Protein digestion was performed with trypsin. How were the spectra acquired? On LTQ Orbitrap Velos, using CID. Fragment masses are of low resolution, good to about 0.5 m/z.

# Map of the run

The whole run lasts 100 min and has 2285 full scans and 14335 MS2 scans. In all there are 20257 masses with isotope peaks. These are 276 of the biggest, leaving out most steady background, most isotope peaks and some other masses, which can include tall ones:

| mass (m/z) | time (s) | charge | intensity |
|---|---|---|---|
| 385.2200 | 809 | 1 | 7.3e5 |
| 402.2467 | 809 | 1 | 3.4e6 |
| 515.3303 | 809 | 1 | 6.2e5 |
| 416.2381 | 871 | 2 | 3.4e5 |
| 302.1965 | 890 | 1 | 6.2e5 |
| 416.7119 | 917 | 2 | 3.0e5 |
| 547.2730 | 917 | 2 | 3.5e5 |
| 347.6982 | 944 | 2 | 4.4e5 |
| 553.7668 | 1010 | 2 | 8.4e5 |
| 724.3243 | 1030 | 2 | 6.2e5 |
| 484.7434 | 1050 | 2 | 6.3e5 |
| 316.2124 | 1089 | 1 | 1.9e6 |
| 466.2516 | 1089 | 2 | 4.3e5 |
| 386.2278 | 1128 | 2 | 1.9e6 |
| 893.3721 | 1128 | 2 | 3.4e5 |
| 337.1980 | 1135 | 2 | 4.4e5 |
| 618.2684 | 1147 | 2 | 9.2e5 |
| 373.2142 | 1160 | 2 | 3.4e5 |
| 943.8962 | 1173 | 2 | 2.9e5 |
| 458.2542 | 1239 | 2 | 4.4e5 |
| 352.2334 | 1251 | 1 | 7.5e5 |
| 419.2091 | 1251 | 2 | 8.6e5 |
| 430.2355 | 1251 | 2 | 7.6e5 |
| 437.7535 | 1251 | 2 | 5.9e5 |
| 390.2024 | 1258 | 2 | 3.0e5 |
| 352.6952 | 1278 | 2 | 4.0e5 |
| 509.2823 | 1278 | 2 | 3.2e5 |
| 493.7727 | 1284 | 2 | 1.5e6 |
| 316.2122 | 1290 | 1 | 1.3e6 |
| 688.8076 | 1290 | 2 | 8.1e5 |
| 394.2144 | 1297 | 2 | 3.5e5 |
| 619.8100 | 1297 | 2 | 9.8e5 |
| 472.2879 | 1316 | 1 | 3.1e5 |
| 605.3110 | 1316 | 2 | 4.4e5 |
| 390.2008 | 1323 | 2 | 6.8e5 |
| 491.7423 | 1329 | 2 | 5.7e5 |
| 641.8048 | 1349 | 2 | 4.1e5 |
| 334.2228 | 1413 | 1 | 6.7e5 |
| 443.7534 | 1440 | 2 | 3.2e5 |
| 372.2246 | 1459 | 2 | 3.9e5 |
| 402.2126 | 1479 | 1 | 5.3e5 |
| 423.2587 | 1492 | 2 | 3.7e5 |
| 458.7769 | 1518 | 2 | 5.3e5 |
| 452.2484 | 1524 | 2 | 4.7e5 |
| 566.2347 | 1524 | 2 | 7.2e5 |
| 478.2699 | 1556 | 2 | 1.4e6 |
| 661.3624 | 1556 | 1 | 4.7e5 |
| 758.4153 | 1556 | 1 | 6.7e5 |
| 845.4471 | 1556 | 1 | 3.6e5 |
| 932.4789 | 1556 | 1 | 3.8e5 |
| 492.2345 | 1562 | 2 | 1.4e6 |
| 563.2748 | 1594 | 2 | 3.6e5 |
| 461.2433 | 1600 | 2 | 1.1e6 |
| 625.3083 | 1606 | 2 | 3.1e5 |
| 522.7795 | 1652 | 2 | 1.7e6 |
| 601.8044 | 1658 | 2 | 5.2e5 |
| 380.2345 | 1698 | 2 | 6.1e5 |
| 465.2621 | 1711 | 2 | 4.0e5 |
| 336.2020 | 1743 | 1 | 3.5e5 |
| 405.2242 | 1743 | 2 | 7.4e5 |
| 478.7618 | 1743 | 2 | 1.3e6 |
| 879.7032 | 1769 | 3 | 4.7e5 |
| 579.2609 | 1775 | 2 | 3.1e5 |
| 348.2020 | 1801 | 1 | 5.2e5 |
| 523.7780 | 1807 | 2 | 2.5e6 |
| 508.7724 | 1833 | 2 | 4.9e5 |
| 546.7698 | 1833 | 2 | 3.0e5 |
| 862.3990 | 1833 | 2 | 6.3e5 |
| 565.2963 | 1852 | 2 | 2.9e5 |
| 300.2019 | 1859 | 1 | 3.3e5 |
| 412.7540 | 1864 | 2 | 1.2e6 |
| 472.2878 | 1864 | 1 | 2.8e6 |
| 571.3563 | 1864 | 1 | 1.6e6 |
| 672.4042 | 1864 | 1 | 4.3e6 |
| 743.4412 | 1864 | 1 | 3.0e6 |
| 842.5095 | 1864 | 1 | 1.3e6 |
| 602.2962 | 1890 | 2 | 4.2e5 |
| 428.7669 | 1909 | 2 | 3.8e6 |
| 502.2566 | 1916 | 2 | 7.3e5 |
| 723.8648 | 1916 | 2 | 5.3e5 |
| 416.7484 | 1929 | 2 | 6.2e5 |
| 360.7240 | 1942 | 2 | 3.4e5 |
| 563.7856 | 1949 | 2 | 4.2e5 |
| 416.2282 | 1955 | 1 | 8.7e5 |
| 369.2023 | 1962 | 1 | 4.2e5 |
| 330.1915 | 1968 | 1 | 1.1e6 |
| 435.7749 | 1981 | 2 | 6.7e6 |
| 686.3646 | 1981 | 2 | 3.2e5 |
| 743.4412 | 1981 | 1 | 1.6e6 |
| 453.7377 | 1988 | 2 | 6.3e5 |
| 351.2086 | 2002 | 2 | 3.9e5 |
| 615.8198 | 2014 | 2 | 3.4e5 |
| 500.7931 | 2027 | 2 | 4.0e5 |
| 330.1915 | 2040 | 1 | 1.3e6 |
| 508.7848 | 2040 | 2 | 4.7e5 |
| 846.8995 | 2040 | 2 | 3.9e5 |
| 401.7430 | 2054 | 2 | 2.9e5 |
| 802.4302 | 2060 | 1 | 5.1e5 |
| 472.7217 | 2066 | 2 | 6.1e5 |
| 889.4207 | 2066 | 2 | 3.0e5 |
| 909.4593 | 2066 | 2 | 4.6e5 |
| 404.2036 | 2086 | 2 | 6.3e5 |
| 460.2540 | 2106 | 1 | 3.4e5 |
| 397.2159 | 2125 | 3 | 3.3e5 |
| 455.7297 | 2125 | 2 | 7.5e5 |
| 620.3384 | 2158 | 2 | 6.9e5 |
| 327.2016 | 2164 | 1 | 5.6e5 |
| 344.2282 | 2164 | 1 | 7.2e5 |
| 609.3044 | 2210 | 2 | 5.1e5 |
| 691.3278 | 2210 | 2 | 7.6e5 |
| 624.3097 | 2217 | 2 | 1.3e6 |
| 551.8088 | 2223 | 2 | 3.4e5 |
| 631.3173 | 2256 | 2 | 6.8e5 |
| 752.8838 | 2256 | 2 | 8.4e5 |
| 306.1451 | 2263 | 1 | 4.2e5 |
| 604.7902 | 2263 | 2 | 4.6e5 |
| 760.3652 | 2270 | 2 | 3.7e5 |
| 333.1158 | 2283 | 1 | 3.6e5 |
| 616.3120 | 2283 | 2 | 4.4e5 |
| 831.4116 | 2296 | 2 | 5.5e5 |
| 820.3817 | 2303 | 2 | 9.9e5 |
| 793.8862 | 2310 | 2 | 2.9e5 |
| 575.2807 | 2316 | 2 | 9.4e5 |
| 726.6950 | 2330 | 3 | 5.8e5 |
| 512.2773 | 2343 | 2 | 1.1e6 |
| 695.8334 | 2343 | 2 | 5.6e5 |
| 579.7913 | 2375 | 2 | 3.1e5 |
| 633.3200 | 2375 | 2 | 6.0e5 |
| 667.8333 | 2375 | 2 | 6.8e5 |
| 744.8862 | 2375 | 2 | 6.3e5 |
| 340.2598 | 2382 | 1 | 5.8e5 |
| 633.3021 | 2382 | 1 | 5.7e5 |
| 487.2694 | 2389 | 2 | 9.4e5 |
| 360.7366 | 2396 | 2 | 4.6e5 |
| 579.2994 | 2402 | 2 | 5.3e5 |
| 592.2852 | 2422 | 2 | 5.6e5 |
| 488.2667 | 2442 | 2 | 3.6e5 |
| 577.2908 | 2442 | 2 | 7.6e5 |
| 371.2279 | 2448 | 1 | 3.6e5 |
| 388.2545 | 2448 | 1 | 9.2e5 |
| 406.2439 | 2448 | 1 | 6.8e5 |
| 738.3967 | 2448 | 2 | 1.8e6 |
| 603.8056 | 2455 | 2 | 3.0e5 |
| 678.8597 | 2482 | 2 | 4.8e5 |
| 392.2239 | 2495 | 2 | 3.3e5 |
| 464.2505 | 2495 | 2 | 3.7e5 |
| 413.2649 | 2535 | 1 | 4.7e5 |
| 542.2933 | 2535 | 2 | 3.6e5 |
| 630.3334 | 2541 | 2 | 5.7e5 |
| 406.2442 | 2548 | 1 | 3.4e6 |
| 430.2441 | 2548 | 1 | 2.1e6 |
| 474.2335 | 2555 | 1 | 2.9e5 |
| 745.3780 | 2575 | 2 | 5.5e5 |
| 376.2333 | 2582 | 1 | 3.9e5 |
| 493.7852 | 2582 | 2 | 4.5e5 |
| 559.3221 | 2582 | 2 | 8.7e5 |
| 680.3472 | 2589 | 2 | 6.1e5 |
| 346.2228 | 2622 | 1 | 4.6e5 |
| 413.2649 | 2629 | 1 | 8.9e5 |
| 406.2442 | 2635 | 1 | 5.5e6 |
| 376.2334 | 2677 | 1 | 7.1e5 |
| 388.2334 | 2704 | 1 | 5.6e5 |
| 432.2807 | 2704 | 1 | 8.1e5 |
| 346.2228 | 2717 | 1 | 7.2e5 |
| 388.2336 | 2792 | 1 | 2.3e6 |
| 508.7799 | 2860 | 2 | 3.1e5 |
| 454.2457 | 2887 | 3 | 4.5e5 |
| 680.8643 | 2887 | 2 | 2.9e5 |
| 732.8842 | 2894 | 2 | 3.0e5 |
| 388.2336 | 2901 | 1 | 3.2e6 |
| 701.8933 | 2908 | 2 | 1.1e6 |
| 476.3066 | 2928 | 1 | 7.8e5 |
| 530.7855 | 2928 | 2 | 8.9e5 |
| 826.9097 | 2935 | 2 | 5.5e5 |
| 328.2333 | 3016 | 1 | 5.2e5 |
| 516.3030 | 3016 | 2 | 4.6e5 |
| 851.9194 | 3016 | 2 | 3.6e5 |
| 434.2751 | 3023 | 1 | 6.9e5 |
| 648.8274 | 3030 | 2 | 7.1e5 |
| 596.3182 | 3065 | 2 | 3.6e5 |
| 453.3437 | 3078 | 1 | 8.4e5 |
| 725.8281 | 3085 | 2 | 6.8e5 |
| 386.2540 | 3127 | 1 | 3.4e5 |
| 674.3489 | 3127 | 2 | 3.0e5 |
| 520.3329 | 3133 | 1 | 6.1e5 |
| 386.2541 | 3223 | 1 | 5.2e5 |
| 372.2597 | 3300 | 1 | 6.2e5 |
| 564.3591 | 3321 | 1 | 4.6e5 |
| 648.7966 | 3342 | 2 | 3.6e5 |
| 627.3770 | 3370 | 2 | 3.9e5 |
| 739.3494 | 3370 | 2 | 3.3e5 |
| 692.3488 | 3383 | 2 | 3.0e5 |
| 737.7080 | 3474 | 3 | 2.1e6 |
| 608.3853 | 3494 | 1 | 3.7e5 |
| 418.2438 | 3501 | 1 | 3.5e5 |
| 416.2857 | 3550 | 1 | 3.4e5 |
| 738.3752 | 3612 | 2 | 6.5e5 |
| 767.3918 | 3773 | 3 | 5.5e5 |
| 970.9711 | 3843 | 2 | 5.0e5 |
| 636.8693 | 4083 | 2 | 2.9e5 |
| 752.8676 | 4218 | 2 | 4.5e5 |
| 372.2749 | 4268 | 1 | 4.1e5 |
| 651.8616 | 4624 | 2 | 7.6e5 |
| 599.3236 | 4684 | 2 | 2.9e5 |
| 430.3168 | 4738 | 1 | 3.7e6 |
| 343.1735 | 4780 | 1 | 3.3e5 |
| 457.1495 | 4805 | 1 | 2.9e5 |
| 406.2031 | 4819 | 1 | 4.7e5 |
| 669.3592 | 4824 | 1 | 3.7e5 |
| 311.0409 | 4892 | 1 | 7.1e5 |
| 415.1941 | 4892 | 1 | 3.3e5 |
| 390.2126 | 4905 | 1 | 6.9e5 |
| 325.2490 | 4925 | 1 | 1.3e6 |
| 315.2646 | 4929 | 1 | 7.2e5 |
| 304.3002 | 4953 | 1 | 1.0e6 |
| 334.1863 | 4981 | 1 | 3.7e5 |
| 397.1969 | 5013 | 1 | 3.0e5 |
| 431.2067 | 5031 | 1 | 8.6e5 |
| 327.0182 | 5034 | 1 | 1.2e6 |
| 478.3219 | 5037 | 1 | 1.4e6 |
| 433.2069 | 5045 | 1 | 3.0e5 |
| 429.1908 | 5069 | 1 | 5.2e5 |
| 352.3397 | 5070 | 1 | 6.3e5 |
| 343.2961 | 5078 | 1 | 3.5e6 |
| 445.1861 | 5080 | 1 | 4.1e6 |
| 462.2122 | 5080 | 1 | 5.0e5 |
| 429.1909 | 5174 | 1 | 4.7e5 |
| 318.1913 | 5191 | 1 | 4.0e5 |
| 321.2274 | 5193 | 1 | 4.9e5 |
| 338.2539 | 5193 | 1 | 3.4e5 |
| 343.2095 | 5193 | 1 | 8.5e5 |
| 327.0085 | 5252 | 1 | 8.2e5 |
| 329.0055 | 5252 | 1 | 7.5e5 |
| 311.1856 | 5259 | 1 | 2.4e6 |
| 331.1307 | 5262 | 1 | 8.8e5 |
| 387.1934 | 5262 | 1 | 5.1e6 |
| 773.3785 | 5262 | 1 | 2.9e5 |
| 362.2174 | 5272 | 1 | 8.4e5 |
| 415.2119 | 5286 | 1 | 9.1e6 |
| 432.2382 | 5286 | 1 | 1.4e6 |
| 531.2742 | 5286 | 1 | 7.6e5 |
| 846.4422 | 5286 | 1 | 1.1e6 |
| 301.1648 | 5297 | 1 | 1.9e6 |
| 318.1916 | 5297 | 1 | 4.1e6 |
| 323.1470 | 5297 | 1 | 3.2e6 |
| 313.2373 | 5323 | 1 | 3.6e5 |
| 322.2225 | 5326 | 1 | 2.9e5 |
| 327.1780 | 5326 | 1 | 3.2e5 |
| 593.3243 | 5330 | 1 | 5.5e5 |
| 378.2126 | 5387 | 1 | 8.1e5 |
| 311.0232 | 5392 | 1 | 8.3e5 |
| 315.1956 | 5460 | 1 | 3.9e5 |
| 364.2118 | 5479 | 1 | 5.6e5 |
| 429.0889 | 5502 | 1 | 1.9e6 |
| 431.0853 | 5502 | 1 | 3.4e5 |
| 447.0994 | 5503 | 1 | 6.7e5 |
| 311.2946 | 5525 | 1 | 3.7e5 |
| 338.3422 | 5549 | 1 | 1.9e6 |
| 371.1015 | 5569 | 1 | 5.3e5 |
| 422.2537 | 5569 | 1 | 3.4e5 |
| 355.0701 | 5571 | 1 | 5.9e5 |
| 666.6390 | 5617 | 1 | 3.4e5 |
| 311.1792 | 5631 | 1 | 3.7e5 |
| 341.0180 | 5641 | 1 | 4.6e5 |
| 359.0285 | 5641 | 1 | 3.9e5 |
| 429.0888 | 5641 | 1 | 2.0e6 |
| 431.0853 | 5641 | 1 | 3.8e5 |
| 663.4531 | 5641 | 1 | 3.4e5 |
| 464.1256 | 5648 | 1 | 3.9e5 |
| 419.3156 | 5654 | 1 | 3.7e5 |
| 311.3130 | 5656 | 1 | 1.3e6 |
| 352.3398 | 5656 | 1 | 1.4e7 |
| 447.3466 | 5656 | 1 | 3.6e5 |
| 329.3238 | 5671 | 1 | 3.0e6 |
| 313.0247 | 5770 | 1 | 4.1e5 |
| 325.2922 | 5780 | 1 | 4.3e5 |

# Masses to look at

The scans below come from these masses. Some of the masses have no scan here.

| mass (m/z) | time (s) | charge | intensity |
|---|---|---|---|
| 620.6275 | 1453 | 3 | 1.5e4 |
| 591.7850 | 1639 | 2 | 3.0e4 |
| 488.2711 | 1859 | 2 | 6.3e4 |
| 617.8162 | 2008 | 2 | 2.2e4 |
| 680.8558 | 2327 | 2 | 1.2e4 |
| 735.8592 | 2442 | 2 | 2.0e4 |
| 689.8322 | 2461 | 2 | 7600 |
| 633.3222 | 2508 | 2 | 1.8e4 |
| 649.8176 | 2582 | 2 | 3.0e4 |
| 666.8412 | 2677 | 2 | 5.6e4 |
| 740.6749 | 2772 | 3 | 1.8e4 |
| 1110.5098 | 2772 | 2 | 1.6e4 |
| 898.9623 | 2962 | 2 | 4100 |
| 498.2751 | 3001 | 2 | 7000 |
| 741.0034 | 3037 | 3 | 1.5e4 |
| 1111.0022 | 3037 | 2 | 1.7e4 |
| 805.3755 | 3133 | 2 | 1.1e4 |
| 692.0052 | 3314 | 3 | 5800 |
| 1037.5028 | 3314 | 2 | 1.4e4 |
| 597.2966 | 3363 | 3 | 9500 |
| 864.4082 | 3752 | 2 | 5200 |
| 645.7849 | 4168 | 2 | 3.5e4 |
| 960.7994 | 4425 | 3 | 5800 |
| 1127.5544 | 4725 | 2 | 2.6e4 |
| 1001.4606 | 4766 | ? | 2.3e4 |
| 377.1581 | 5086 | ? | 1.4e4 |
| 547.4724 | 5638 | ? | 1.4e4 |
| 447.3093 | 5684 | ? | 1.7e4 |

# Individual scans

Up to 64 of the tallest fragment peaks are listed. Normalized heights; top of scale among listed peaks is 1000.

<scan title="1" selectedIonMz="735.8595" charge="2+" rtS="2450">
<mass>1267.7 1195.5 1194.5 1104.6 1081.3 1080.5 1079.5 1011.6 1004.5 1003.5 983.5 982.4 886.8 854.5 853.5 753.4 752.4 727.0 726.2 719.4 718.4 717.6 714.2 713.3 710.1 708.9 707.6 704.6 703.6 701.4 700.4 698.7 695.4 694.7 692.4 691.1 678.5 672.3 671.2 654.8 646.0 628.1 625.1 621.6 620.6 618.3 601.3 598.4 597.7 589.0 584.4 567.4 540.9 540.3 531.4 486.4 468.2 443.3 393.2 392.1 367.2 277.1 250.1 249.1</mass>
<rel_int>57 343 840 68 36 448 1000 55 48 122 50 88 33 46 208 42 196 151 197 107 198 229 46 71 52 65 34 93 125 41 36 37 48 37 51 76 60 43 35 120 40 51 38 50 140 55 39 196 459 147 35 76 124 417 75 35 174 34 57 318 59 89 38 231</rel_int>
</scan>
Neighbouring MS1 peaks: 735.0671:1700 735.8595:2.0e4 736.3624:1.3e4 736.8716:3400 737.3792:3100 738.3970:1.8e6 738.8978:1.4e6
Interpreted peaks: 1079.5 = y10; 1194.5 = y11; 597.7 = y11^2; 1080.5 = y10 M+1; 540.3 = y10^2; 1195.5 = y11 M+1; 392.1 = b3; 249.1 = a2; 853.5 = y8; 752.4 = y7; 468.2 = y4; 589.0 = y11-18^2; 1003.5 = b9; 277.1 = b2; 982.4 = y9; 567.4 = y5; 1104.6 = b10; 367.2 = y3; 393.2 = b3 M+1; 618.3 = b5; 983.5 = y9 M+1; 695.4 = y6; 1004.5 = b9 M+1; 854.5 = y8 M+1; 753.4 = y7 M+1; 701.4 = b6-18
What it could be:
- YIDPETGQVTYGK - 99%

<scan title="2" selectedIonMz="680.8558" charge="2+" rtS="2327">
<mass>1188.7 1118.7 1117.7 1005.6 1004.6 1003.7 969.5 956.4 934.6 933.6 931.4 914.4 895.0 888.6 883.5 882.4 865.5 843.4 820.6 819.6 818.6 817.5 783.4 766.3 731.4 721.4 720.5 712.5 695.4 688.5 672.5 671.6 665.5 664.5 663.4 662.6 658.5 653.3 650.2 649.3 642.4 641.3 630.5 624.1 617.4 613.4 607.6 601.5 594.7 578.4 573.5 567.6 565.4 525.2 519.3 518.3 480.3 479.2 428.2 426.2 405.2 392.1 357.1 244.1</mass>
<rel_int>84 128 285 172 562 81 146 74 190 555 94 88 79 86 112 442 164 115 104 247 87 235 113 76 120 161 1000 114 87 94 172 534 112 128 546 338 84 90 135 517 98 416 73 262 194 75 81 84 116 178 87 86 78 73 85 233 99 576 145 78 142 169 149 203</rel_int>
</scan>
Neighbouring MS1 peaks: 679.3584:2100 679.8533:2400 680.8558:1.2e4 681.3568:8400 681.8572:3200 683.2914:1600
Interpreted peaks: 720.5 = y8; 479.2 = y5; 1004.6 = y11; 933.6 = y10; 671.6 = parent-18^2; 649.3 = y7; 882.4 = b9; 641.3 = b6; 1117.7 = y12; 819.6 = y9; 244.1 = b2; 934.6 = y10 M+1; 578.4 = y6; 1005.6 = y11 M+1; 392.1 = y4; 865.5 = b9-17; 721.4 = y8 M+1; 357.1 = b3; 969.5 = b10; 428.2 = b4; 650.2 = y7 M+1; 1118.7 = y12 M+1; 712.5 = b7; 783.4 = b8; 883.5 = b9 M+1; 820.6 = y9 M+1; 480.3 = y5 M+1; 642.4 = b6 M+1; 695.4 = b7-17; 766.3 = b8-17; 613.4 = a6; 525.2 = b5-17
What it could be:
- DQIANVAAVSSASK - 99%

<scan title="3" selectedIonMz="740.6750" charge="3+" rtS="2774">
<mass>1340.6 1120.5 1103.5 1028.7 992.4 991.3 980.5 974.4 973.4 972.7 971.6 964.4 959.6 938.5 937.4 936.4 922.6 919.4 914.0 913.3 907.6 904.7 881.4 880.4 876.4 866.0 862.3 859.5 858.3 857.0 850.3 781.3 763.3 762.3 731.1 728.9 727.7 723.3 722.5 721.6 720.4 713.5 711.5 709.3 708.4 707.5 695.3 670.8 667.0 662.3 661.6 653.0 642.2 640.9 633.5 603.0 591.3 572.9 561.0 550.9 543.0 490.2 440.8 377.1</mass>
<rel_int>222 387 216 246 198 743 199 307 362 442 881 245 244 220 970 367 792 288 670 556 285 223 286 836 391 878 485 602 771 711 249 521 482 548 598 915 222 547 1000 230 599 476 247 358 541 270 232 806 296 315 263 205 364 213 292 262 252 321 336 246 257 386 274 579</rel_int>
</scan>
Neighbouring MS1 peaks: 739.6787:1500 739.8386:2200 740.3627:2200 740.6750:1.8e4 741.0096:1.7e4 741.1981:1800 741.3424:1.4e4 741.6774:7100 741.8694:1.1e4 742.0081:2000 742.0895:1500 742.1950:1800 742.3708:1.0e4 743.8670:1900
Interpreted peaks: 937.4 = b10; 866.0 = y16^2 or b17^2; 880.4 = b9; 670.8 = y12^2; 922.6 = b18^2; 991.3 = y9; 857.0 = b17-18^2 or y16-18^2; 720.4 = y13^2; 377.1 = y3; 913.3 = b18-18^2; 762.3 = y7; 781.3 = b8; 862.3 = b9-18; 876.4 = y8; 1120.5 = y10; 490.2 = y4 or b5; 642.2 = y11^2; 973.4 = b19^2 or y9-18; 561.0 = y10^2; 919.4 = b10-18; 881.4 = b9 M+1; 907.6 = y17-18^2; 440.8 = b9^2; 591.3 = y5; 711.5 = y13-18^2; 550.9 = b11^2; 1340.6 = y12; 938.5 = b10 M+1; 980.5 = y19^2; 992.4 = y9 M+1
What it could be:
- M[+15.9949]IGATAGYVGYEDNGNTLTEK - 99%

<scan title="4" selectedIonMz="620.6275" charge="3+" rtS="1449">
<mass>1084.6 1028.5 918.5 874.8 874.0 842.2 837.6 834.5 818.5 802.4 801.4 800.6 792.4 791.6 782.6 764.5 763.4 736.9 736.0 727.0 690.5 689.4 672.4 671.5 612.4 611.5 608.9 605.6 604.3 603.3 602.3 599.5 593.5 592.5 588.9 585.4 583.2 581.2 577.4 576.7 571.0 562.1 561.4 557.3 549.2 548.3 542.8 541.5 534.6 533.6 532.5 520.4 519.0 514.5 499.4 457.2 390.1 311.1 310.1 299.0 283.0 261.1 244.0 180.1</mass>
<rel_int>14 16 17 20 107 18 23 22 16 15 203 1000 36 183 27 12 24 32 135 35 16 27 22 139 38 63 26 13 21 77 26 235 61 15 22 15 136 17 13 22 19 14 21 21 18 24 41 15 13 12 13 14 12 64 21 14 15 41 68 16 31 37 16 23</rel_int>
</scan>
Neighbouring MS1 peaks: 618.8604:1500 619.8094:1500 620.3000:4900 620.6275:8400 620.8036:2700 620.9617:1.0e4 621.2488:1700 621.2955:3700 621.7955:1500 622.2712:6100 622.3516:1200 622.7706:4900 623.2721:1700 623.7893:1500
Interpreted peaks: 800.6 = y15^2; 791.6 = y15-18^2; 671.5 = y13^2; 583.2 = y16^3 or y11-18^2; 736.0 = y14^2; 874.0 = y16^2; 542.8 = y10^2; 261.1 = b2; 602.3 = b5-18; 763.4 = y7; 548.3 = y5; 834.5 = y8; 499.4 = y9^2; 764.5 = y7 M+1
What it could be:
- LM[+15.9949]EETGVSYASKGENTK - 99%

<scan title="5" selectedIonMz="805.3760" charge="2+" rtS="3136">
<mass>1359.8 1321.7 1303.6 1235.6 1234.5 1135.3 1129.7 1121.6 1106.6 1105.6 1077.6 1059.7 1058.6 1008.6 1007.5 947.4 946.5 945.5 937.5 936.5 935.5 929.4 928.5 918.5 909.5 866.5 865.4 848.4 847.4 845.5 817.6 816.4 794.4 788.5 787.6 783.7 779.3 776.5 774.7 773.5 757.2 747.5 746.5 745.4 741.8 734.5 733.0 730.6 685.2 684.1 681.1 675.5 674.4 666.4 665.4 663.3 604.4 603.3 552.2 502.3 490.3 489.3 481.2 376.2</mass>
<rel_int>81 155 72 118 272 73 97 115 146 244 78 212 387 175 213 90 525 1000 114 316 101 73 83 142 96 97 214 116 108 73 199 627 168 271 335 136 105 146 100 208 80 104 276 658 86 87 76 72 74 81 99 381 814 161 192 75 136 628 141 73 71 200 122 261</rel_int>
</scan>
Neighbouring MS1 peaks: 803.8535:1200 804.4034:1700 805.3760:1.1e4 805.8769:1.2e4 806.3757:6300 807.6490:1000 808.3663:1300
Interpreted peaks: 945.5 = y9; 674.4 = y6; 745.4 = y7; 603.3 = y5; 816.4 = y8; 946.5 = y9 M+1; 1058.6 = y10; 675.5 = y6 M+1; 936.5 = b9; 746.5 = y7 M+1; 1234.5 = b12; 376.2 = y3; 865.4 = b8; 1007.5 = b10; 1059.7 = y10 M+1; 489.3 = y4; 817.6 = y8 M+1; 665.4 = b6; 794.4 = b7; 1321.7 = b13; 918.5 = b9-18; 552.2 = b5; 604.4 = y5 M+1; 481.2 = b4; 1235.6 = b12 M+1; 1121.6 = b11; 937.5 = b9 M+1; 847.4 = b8-18; 866.5 = b8 M+1; 1129.7 = y11; 928.5 = y9-17; 1359.8 = y13; 1303.6 = b13-18; 490.3 = y4 M+1
What it could be:
- YSDDAIEAAANLSNR - 99%

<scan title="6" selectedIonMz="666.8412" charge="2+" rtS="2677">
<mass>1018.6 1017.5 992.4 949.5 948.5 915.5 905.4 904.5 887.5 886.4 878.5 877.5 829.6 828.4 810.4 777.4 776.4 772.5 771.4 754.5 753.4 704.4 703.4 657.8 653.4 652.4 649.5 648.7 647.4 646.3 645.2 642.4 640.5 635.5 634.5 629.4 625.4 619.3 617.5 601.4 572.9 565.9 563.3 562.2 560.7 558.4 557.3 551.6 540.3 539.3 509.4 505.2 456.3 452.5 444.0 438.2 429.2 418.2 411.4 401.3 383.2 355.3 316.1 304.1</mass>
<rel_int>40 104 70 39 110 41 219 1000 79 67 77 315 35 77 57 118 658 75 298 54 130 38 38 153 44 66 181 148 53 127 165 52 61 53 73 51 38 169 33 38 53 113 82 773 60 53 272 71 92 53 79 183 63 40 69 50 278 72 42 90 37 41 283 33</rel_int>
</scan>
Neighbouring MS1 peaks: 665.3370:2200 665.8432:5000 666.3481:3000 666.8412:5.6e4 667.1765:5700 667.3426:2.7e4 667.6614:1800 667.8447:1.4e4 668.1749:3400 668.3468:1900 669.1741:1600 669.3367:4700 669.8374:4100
Interpreted peaks: 904.5 = y8; 562.2 = y5; 776.4 = y7; 771.4 = b7; 316.1 = b3; 429.2 = b4; 557.3 = b5; 905.4 = y8 M+1; 505.2 = y4; 645.2 = y6-18; 657.8 = parent-18^2; 753.4 = b7-18; 777.4 = y7 M+1; 565.9 = y10^2; 1017.5 = y9; 540.3 = b5-17; 401.3 = a4; 563.3 = y5 M+1; 828.4 = b8; 772.5 = b7 M+1; 418.2 = y3; 886.4 = y8-18; 652.4 = b6-18; 810.4 = b8-18; 558.4 = b5 M+1; 539.3 = b5-18; 642.4 = a6; 411.4 = b4-18; 915.5 = b9; 1018.6 = y9 M+1; 829.6 = b8 M+1; 304.1 = y2
What it could be:
- SDLIQITGSNER - 99%

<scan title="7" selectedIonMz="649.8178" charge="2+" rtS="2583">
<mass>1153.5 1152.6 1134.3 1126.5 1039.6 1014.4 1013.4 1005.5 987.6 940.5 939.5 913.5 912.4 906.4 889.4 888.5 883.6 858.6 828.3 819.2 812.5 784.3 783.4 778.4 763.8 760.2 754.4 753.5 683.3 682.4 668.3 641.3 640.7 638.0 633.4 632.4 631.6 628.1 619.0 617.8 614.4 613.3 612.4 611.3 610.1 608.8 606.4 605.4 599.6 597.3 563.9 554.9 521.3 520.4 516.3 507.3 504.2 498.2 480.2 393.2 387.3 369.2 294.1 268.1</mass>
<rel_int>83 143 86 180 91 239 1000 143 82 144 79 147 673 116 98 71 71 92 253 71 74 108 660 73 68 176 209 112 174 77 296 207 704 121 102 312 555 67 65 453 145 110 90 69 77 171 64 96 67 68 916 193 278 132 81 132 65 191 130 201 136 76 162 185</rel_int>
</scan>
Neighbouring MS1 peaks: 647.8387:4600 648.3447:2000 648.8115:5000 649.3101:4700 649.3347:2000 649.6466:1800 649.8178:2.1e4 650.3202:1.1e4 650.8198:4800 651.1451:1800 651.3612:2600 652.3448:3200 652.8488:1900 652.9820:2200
Interpreted peaks: 1013.4 = y8; 563.9 = y9^2; 640.7 = parent-18^2; 912.4 = y7; 783.4 = y6; 668.3 = y5; 521.3 = y4; 1014.4 = y8 M+1; 393.2 = y3; 498.2 = b5-18 or y8-18^2; 268.1 = b3-18; 1126.5 = y9; 294.1 = y2; 913.5 = y7 M+1; 614.4 = y10^2; 1005.5 = b9; 1152.6 = b10; 387.3 = b4; 507.3 = y8^2; 906.4 = b8; 613.3 = b6-18; 784.3 = y6 M+1; 889.4 = b8-17; 1153.5 = b10 M+1; 516.3 = b5; 369.2 = b4-18; 778.4 = b7; 888.5 = b8-18; 504.2 = y4-17
What it could be:
- ATITEDFQVM[+15.9949]K - 99%

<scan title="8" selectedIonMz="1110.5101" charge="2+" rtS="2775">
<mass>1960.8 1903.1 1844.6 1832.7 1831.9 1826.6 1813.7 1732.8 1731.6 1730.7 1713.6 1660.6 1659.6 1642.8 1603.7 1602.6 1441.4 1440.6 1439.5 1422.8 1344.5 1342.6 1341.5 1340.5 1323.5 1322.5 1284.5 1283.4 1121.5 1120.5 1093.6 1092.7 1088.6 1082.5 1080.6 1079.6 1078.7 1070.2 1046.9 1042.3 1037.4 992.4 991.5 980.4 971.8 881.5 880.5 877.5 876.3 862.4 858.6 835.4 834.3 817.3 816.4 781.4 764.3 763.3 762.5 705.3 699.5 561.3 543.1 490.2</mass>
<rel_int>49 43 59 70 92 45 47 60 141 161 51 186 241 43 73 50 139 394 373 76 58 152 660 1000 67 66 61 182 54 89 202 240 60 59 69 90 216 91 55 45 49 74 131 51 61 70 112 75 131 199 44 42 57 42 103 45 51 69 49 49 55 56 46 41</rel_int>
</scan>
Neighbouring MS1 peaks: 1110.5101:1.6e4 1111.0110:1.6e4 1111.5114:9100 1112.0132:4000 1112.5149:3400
Same neutral mass as scan 3, at another charge and at about the same time. Shared peaks include scan 3's b8, b9, y7, y8, y9, y10, y12 and y19^2.
Interpreted peaks: 1340.5 = y12; 1341.5 = y12 M+1; 1440.6 = b14-18; 1439.5 = y13; 1659.6 = y15; 862.4 = b9-18; 1660.6 = y15 M+1; 1283.4 = y11; 1730.7 = y16 or b17; 1441.4 = b14-18 M+1; 876.3 = y8; 991.5 = y9; 880.5 = b9; 1831.9 = y17; 1120.5 = y10; 877.5 = y8 M+1; 992.4 = y9 M+1; 1832.7 = y17 M+1; 881.5 = b9 M+1; 763.3 = b8-18; 1323.5 = y12-17; 1322.5 = y12-18; 1284.5 = y11 M+1; 1082.5 = b11-18; 1344.5 = b13; 561.3 = b6; 1121.5 = y10 M+1; 980.4 = y19^2; 1602.6 = y14; 705.3 = y6; 762.5 = y7; 1813.7 = y17-18; 543.1 = b6-18; 1826.6 = b18-17; 781.4 = b8; 1642.8 = y15-17
What it could be:
- M[+15.9949]IGATAGYVGYEDNGNTLTEK - 99%

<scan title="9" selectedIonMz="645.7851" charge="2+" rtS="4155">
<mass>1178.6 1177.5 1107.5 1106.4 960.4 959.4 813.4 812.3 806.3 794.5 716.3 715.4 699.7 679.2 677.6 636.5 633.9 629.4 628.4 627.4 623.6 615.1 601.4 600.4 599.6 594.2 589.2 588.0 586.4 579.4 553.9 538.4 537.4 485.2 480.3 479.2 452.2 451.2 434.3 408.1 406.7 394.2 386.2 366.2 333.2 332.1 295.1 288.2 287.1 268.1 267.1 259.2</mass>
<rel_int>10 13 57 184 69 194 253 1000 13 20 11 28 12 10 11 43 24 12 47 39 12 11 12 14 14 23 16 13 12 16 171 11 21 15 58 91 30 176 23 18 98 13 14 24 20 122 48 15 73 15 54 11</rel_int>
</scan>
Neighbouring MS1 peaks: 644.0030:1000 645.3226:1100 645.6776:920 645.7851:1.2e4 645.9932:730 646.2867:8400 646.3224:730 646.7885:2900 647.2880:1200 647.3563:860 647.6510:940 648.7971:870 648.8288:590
Interpreted peaks: 812.3 = y7; 813.4 = y7 M+1; 959.4 = y8; 1106.4 = y9; 451.2 = a4; 553.9 = y9^2; 332.1 = b3; 406.7 = y7^2; 479.2 = b4; 960.4 = y8 M+1; 1107.5 = y9 M+1; 715.4 = y6; 485.2 = y4; 386.2 = y3; 716.3 = y6 M+1
What it could be:
- LAFFPDDVDHD - 99%

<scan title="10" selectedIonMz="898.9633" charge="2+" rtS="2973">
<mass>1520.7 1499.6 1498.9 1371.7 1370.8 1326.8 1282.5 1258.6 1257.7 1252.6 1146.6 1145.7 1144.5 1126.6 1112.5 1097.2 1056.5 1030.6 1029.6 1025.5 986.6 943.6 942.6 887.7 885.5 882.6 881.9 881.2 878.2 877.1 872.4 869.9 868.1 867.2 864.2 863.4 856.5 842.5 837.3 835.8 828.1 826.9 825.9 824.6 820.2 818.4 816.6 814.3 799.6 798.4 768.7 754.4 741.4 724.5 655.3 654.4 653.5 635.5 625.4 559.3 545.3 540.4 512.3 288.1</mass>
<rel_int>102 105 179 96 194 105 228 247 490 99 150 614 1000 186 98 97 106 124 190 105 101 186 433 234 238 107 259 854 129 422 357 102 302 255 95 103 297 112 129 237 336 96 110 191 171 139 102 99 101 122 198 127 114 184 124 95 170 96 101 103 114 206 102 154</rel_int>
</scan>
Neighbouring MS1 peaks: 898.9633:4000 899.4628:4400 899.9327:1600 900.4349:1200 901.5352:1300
Interpreted peaks: 1144.5 = y12; 1145.7 = y12 M+1; 1257.7 = y13; 942.6 = y10; 828.1 = y17^2; 1258.6 = y13 M+1; 885.5 = y9; 540.4 = b6; 1370.8 = y14; 1029.6 = y11; 1126.6 = y12-18; 943.6 = y10 M+1; 1498.9 = y15; 653.5 = b7; 288.1 = y2; 1030.6 = y11 M+1; 545.3 = y5; 625.4 = a7; 1252.6 = b14; 635.5 = b7-18; 1371.7 = y14 M+1; 654.4 = b7 M+1
What it could be:
- AAGVQIIN[+0.9840]SGGPGEAADIR - 99%

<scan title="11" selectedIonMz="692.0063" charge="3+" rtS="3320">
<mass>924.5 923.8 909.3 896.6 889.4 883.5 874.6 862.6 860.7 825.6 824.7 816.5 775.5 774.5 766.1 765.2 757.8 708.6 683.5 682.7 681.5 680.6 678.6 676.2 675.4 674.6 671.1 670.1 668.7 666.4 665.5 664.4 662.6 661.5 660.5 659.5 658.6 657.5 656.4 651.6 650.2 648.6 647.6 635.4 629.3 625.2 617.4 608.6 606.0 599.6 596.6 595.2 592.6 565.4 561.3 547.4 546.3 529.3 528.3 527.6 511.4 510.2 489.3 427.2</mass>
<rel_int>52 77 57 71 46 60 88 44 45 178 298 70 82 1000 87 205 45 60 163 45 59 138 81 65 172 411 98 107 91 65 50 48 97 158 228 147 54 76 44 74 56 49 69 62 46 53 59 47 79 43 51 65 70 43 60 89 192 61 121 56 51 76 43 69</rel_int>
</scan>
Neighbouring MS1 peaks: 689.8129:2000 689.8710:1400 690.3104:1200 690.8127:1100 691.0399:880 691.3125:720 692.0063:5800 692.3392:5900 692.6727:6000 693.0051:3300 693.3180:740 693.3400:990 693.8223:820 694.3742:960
Interpreted peaks: 824.7 = y15^2; 765.2 = b14^2 or y14-18^2; 546.3 = y5; 659.5 = y6; 528.3 = b5; 547.4 = y5 M+1; 427.2 = b4; 883.5 = b8; 489.3 = y4
What it could be:
- VEVVTPEENM[+15.9949]GDVIGDLNK - 99%

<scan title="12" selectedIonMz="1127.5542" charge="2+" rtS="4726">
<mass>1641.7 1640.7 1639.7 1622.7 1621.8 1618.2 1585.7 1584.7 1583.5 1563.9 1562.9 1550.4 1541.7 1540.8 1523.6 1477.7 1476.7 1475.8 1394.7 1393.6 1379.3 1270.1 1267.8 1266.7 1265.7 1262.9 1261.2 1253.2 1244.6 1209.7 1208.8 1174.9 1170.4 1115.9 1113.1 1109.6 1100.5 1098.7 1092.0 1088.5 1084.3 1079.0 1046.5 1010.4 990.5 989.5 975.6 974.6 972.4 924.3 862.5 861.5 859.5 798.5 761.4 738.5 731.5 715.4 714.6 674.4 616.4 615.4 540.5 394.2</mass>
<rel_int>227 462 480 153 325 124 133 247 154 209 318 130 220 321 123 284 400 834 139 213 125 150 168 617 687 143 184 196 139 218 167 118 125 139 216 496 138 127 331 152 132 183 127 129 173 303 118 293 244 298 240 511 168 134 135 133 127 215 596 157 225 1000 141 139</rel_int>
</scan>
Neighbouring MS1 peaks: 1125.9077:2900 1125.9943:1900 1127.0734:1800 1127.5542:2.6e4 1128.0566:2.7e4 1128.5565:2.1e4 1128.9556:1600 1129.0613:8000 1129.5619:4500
Interpreted peaks: 615.4 = y7; 1475.8 = y15; 1265.7 = y13; 1266.7 = y13 M+1; 714.6 = y8; 861.5 = y9; 1639.7 = b16; 1640.7 = b16 M+1; 1476.7 = y15 M+1; 1092.0 = y22^2; 1621.8 = b16-18; 1540.8 = b15; 1562.9 = y16; 989.5 = b10; 974.6 = y10; 862.5 = y9 M+1; 616.4 = y7 M+1; 1541.7 = b15 M+1; 1393.6 = b14; 1563.9 = y16 M+1; 990.5 = b10 M+1; 1208.8 = y12; 1622.7 = b16-18 M+1; 1394.7 = b14 M+1; 761.4 = b8-18; 738.5 = y15^2; 1046.5 = b11; 975.6 = y10 M+1
What it could be:
- AGFDEGDSPIGSFLFVGPTGVGK - 90%

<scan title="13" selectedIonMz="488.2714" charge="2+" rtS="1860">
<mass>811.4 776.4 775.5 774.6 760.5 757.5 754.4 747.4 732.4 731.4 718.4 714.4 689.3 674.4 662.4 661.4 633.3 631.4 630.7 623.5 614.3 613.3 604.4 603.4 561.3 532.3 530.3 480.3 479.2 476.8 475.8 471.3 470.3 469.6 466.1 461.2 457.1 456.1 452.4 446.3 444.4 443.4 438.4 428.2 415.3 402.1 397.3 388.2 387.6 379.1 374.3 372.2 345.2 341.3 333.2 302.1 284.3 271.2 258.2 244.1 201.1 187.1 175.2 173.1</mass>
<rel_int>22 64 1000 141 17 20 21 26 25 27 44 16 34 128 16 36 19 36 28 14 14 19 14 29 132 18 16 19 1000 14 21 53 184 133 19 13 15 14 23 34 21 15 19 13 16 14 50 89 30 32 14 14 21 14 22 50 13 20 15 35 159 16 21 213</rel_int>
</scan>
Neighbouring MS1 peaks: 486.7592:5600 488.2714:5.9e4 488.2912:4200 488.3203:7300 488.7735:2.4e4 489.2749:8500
Interpreted peaks: 775.5 = y7; 479.2 = parent-18^2; 173.1 = a2; 201.1 = b2; 561.3 = y5; 674.4 = y6; 388.2 = y7^2; 776.4 = y7 M+1; 302.1 = b3; 397.3 = b4-18; 631.4 = b6; 244.1 = y2; 446.3 = y4; 603.4 = a6; 732.4 = b7; 811.4 = b8-18; 345.2 = y3
What it could be:
- SITIDTTPK - 99%

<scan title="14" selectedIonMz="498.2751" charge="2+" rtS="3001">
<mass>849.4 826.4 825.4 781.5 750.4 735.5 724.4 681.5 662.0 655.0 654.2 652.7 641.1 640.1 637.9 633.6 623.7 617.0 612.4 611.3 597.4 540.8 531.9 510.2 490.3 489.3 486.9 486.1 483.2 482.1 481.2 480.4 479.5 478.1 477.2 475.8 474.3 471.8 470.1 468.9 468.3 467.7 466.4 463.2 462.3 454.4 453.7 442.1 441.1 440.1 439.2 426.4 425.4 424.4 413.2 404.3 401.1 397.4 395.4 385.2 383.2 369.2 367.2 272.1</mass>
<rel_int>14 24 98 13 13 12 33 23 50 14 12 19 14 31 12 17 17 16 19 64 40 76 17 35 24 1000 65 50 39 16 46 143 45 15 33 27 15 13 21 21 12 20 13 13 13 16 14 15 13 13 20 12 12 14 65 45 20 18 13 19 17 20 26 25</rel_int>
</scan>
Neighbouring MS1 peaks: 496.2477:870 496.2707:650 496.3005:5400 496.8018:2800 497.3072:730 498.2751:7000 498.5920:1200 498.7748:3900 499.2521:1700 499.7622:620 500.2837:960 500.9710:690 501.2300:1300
Interpreted peaks: 489.3 = parent-18^2; 825.4 = y7; 413.2 = y7^2; 611.3 = y5; 510.2 = y4; 724.4 = y6; 367.2 = b4-18; 272.1 = b3; 826.4 = y7 M+1; 612.4 = y5 M+1
What it could be:
- GLTLTFTDK - 99%

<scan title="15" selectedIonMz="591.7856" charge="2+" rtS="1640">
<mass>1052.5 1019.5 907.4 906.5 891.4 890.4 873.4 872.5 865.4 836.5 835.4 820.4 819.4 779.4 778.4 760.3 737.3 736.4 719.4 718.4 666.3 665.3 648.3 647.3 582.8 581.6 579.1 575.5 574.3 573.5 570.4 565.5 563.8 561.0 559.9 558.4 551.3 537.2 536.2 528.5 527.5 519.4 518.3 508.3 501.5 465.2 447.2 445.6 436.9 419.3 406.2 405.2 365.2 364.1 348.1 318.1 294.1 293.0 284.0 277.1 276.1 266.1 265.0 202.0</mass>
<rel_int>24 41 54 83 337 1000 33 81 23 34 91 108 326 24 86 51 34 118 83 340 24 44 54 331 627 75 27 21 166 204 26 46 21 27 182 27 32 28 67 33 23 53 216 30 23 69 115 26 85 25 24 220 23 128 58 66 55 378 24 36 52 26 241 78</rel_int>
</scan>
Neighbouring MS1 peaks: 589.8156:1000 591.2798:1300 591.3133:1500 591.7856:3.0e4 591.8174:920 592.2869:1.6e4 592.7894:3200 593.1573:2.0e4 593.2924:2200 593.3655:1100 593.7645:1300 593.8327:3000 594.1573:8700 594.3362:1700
Interpreted peaks: 890.4 = y10; 582.8 = parent-18^2; 293.0 = b2; 718.4 = y8; 891.4 = y10 M+1; 647.3 = y7; 819.4 = y9; 265.0 = a2; 405.2 = y5; 518.3 = y6; 364.1 = b3; 447.2 = b4-18; 820.4 = y9 M+1; 778.4 = b7; 436.9 = y10-18^2; 719.4 = y8 M+1; 872.5 = y10-18; 465.2 = b4; 536.2 = b5; 318.1 = y4; 648.3 = y7 M+1; 519.4 = y6 M+1; 760.3 = b7-18; 665.3 = b6; 1019.5 = y11; 508.3 = a5; 537.2 = b5 M+1; 406.2 = y5 M+1; 666.3 = b6 M+1; 779.4 = b7 M+1; 365.2 = b3 M+1; 865.4 = b8
What it could be:
- YEATAEISGGGK - 99%

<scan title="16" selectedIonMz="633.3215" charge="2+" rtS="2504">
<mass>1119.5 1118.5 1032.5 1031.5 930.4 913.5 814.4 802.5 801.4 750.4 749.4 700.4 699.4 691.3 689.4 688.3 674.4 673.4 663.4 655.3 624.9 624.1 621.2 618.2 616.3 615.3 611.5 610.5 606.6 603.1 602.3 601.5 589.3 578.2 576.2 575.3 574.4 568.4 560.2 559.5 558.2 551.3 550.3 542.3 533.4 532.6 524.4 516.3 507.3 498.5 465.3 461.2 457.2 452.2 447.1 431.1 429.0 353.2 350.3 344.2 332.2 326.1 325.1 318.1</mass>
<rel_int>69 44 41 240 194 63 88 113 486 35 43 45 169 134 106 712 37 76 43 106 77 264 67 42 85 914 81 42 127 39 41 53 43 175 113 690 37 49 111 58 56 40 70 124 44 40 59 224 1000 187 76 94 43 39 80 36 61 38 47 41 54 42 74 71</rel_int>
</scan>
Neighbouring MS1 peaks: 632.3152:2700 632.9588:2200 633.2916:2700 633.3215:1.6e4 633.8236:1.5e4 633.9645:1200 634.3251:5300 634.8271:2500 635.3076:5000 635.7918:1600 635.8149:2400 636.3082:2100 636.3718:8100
Interpreted peaks: 507.3 = y9-18^2; 688.3 = y6; 575.3 = y5; 801.4 = y7; 624.1 = parent-18^2; 1031.5 = y9; 516.3 = y9^2; 930.4 = y8; 578.2 = b5; 691.3 = b6; 576.2 = y5 M+1; 802.5 = y7 M+1; 560.2 = b5-18; 689.4 = y6 M+1; 461.2 = y4; 447.1 = b4-18; 673.4 = b6-18; 465.3 = b4; 318.1 = b3-18; 1119.5 = b10; 558.2 = y5-17; 332.2 = y3; 1118.5 = y10; 1032.5 = y9 M+1; 674.4 = b6-18 M+1
What it could be:
- FSTELINENAK - 99%

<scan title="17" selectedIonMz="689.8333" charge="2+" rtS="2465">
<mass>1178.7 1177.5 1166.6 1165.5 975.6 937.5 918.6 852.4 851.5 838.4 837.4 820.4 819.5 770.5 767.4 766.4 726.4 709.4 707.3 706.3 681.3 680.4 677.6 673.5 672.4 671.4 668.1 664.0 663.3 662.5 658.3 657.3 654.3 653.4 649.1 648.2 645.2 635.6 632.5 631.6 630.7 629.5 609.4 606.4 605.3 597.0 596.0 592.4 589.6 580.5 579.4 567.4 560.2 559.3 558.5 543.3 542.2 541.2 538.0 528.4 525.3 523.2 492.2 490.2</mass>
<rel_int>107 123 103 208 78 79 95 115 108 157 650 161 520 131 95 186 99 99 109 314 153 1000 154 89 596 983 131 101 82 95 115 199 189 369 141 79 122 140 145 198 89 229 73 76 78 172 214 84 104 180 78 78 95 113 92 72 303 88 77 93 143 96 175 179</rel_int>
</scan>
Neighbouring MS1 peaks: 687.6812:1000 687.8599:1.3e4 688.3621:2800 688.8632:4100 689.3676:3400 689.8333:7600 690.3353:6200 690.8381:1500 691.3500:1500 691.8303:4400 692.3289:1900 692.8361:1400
Interpreted peaks: 680.4 = parent-18^2; 837.4 = y7; 653.4 = y5; 542.2 = b5; 1165.5 = y10; 654.3 = y5 M+1; 766.4 = y6; 490.2 = y4; 838.4 = y7 M+1; 1166.6 = y10 M+1; 726.4 = b7; 767.4 = y6 M+1; 543.3 = b5 M+1
What it could be:
- NVDNVALYEEGR - 99%

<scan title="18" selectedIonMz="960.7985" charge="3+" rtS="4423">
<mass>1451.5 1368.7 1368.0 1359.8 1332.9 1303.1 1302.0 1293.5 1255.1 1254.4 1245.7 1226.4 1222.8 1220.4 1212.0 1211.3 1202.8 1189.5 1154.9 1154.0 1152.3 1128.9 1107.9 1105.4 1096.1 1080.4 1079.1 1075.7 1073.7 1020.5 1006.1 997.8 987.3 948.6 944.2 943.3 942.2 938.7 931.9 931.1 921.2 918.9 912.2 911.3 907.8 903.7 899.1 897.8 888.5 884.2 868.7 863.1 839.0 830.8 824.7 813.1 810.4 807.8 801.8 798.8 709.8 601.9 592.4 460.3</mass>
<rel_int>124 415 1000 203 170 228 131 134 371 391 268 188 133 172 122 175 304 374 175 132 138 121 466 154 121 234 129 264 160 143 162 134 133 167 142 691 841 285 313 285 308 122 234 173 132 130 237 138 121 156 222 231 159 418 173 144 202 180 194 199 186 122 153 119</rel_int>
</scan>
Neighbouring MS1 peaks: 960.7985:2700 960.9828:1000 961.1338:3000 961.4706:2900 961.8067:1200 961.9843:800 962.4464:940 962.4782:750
Interpreted peaks: no ion series assigned
What it could be: no reliable match

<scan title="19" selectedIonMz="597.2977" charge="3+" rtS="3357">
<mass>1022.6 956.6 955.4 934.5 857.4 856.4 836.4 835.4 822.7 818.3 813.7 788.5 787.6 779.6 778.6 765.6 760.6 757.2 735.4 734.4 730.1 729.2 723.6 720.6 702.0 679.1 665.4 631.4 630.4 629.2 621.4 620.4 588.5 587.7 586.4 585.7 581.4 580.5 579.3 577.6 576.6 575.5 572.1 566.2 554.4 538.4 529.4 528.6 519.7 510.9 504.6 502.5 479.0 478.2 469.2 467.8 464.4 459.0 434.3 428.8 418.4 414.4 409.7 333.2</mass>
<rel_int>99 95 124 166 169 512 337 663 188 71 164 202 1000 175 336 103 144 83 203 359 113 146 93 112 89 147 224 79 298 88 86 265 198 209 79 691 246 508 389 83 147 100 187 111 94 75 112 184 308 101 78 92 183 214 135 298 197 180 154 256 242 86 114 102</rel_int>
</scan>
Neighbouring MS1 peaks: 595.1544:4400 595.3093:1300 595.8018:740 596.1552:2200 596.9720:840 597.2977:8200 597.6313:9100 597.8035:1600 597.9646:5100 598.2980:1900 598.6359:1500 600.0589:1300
Interpreted peaks: 787.6 = y13^2; 585.7 = b11^2; 835.4 = y6; 856.4 = b8; 734.4 = y5; 836.4 = y6 M+1; 467.8 = y7^2; 630.4 = b6; 620.4 = y4; 428.8 = b8^2; 418.4 = y6^2; 478.2 = b9^2; 735.4 = y5 M+1; 822.7 = b14^2; 857.4 = b8 M+1; 934.5 = y7; 434.3 = y3; 679.1 = b12^2; 333.2 = y2; 621.4 = y4 M+1; 631.4 = b6 M+1; 818.3 = y6-17
What it could be:
- SEGKDLPEVTNWTWK - 99%

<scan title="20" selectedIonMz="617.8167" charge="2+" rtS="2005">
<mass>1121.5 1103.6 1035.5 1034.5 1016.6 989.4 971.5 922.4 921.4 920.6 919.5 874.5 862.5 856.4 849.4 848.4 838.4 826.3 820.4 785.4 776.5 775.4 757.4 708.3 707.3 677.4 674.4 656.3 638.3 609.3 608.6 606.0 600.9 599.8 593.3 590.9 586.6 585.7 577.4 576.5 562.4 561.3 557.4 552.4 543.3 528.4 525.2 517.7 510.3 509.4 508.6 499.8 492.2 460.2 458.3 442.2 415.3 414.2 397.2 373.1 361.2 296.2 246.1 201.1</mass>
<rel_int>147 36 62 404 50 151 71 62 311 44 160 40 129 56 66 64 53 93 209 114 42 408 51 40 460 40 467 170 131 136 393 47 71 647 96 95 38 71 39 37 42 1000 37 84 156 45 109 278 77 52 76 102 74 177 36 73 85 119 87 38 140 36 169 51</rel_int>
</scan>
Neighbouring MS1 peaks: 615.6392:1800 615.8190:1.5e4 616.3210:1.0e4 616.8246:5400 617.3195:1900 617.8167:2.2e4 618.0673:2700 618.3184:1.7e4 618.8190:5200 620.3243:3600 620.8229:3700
Interpreted peaks: 561.3 = y5 or b6; 674.4 = y6; 775.4 = y7; 1034.5 = y10; 608.6 = parent-18^2; 517.7 = y10^2; 460.2 = b5 or y4; 656.3 = b7-18; 246.1 = y2; 919.5 = y9; 543.3 = y5-18 or b6-18; 989.4 = b10; 1121.5 = y11; 361.2 = y3; 862.5 = y8; 552.4 = y11-18^2; 971.5 = b10-18; 1035.5 = y10 M+1; 856.4 = b9-18; 201.1 = b2; 1016.6 = y10-18; 920.6 = y9 M+1; 776.5 = y7 M+1; 874.5 = b9; 373.1 = b4; 1103.6 = y11-18
What it could be:
- ISDGSTITVDAR - 99%

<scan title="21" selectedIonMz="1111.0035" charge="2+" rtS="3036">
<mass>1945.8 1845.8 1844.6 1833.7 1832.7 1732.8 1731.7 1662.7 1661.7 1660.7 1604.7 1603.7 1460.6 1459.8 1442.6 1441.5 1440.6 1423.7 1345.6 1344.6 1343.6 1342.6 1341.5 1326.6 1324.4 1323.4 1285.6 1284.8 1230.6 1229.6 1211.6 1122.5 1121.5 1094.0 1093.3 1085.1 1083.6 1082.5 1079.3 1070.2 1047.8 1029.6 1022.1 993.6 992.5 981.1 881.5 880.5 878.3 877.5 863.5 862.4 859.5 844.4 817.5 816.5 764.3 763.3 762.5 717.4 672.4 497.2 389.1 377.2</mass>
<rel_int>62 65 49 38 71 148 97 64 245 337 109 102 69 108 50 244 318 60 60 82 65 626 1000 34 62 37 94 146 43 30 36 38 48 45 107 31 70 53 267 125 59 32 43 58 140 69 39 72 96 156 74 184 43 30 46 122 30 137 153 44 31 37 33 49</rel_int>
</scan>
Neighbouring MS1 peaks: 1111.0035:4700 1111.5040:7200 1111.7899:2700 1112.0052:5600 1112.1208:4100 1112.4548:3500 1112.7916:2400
Compared with scan 8, the neutral mass is about 0.99 Da heavier. The peaks in common include that scan's b9, b13 and y7.
Interpreted peaks: 1341.5 = y12; 1342.6 = y12 M+1; 1660.7 = y15; 1440.6 = y13; 1661.7 = y15 M+1; 1441.5 = y13 M+1; 862.4 = b9-18; 877.5 = y8; 762.5 = y7; 1284.8 = y11; 992.5 = y9; 1604.7 = y14 M+1; 1603.7 = y14; 1731.7 = b17 or y16; 1285.6 = y11 M+1; 1344.6 = b13; 880.5 = b9; 981.1 = y19^2; 1945.8 = b19; 1423.7 = y13-17; 1345.6 = b13 M+1; 993.6 = y9 M+1; 1082.5 = b11-18; 377.2 = y3; 1121.5 = y10; 859.5 = y8-18; 881.5 = b9 M+1; 1122.5 = y10 M+1; 1211.6 = b12-18; 1326.6 = b13-18; 389.1 = b4; 1229.6 = b12
What it could be:
- M[+15.9949]IGATAGYVGYEDN[+0.9840]GNTLTEK - 98%

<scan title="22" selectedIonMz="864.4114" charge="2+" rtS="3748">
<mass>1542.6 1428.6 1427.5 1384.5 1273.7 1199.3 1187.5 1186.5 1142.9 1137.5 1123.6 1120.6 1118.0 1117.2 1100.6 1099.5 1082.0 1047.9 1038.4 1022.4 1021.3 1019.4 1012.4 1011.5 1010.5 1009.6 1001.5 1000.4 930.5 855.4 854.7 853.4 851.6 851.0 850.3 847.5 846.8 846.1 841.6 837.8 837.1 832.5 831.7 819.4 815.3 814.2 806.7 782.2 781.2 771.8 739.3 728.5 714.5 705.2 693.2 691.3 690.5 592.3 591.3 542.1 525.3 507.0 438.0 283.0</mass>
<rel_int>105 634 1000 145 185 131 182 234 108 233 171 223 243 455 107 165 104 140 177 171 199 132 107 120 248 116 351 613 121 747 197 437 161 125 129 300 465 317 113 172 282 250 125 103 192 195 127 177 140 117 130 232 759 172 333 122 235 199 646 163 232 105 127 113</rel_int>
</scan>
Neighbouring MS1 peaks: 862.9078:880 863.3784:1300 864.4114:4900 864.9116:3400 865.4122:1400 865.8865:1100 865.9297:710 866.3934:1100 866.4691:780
Interpreted peaks: 1427.5 = y13; 714.5 = y13^2; 855.4 = parent-18^2; 591.3 = y5; 1428.6 = y13 M+1; 1000.4 = y8; 853.4 = y7; 1001.5 = y8 M+1; 690.5 = y6; 1186.5 = y10; 1137.5 = b11; 728.5 = b8; 525.3 = b6-17; 1120.6 = b11-17; 592.3 = y5 M+1; 1021.3 = b10-17; 1273.7 = y11; 1187.5 = y10 M+1; 1038.4 = b10; 1099.5 = y9; 542.1 = b6; 438.0 = b5-17; 691.3 = y6 M+1; 771.8 = y14^2; 283.0 = b3-18; 1100.6 = y9 M+1; 1542.6 = y14
What it could be:
- QGDPGSSVFYVSLEDK - 99%

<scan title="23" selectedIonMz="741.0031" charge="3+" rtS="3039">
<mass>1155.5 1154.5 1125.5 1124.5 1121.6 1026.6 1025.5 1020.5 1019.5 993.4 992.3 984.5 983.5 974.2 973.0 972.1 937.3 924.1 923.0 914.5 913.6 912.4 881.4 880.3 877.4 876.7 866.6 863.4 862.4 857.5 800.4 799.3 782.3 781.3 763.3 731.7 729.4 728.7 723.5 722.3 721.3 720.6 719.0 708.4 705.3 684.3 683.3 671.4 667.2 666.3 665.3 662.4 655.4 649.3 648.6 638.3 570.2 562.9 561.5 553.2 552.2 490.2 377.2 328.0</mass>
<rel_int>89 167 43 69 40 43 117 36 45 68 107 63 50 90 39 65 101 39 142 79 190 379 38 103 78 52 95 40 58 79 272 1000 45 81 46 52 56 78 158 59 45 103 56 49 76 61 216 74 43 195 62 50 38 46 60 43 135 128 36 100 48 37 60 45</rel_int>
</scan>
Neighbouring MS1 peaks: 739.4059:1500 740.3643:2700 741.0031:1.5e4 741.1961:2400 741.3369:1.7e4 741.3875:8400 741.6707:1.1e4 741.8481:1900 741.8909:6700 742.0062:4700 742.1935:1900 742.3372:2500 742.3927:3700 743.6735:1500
The same neutral mass as scan 21, in a different charge state and at about the same time. Shared peaks include that scan's b9, y3, y8, y9 and y10.
Interpreted peaks: 923.0 = b18^2; 992.3 = y9; 880.3 = b9; 720.6 = y13^2; 937.3 = b10; 866.6 = y16^2 or b17^2; 781.3 = b8; 877.4 = y8; 705.3 = y6; 671.4 = y12^2; 993.4 = y9 M+1; 377.2 = y3; 862.4 = b9-18; 763.3 = b8-18; 782.3 = b8 M+1; 1121.6 = y10; 863.4 = b9-18 M+1; 881.4 = b9 M+1
What it could be:
- M[+15.9949]IGATAGYVGYEDN[+0.9840]GNTLTEK - 85%
- M[+15.9949]IGATAGYVGYEDNGN[+0.9840]TLTEK - 5%

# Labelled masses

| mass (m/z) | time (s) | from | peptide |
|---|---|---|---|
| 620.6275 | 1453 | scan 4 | LM[+15.9949]EETGVSYASKGENTK |
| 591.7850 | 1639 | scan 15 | YEATAEISGGGK |
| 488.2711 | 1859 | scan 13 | SITIDTTPK |
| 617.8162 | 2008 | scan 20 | ISDGSTITVDAR |
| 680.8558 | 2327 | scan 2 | DQIANVAAVSSASK |
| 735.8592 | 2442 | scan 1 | YIDPETGQVTYGK |
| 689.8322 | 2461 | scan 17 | NVDNVALYEEGR |
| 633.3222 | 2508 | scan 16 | FSTELINENAK |
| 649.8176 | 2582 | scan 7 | ATITEDFQVM[+15.9949]K |
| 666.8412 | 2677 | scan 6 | SDLIQITGSNER |
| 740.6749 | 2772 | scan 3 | M[+15.9949]IGATAGYVGYEDNGNTLTEK |
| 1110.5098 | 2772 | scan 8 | M[+15.9949]IGATAGYVGYEDNGNTLTEK |
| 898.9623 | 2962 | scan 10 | AAGVQIIN[+0.9840]SGGPGEAADIR |
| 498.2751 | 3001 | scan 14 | GLTLTFTDK |
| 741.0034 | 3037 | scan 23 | M[+15.9949]IGATAGYVGYEDN[+0.9840]GNTLTEK (site uncertain) |
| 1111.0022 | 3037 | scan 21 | M[+15.9949]IGATAGYVGYEDN[+0.9840]GNTLTEK |
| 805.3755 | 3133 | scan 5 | YSDDAIEAAANLSNR |
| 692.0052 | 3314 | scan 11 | VEVVTPEENM[+15.9949]GDVIGDLNK |
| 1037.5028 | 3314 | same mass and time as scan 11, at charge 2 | VEVVTPEENM[+15.9949]GDVIGDLNK |
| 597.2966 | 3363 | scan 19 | SEGKDLPEVTNWTWK |
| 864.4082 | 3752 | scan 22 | QGDPGSSVFYVSLEDK |
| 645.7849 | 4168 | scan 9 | LAFFPDDVDHD |
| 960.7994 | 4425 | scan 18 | unknown |
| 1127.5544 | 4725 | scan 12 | AGFDEGDSPIGSFLFVGPTGVGK |
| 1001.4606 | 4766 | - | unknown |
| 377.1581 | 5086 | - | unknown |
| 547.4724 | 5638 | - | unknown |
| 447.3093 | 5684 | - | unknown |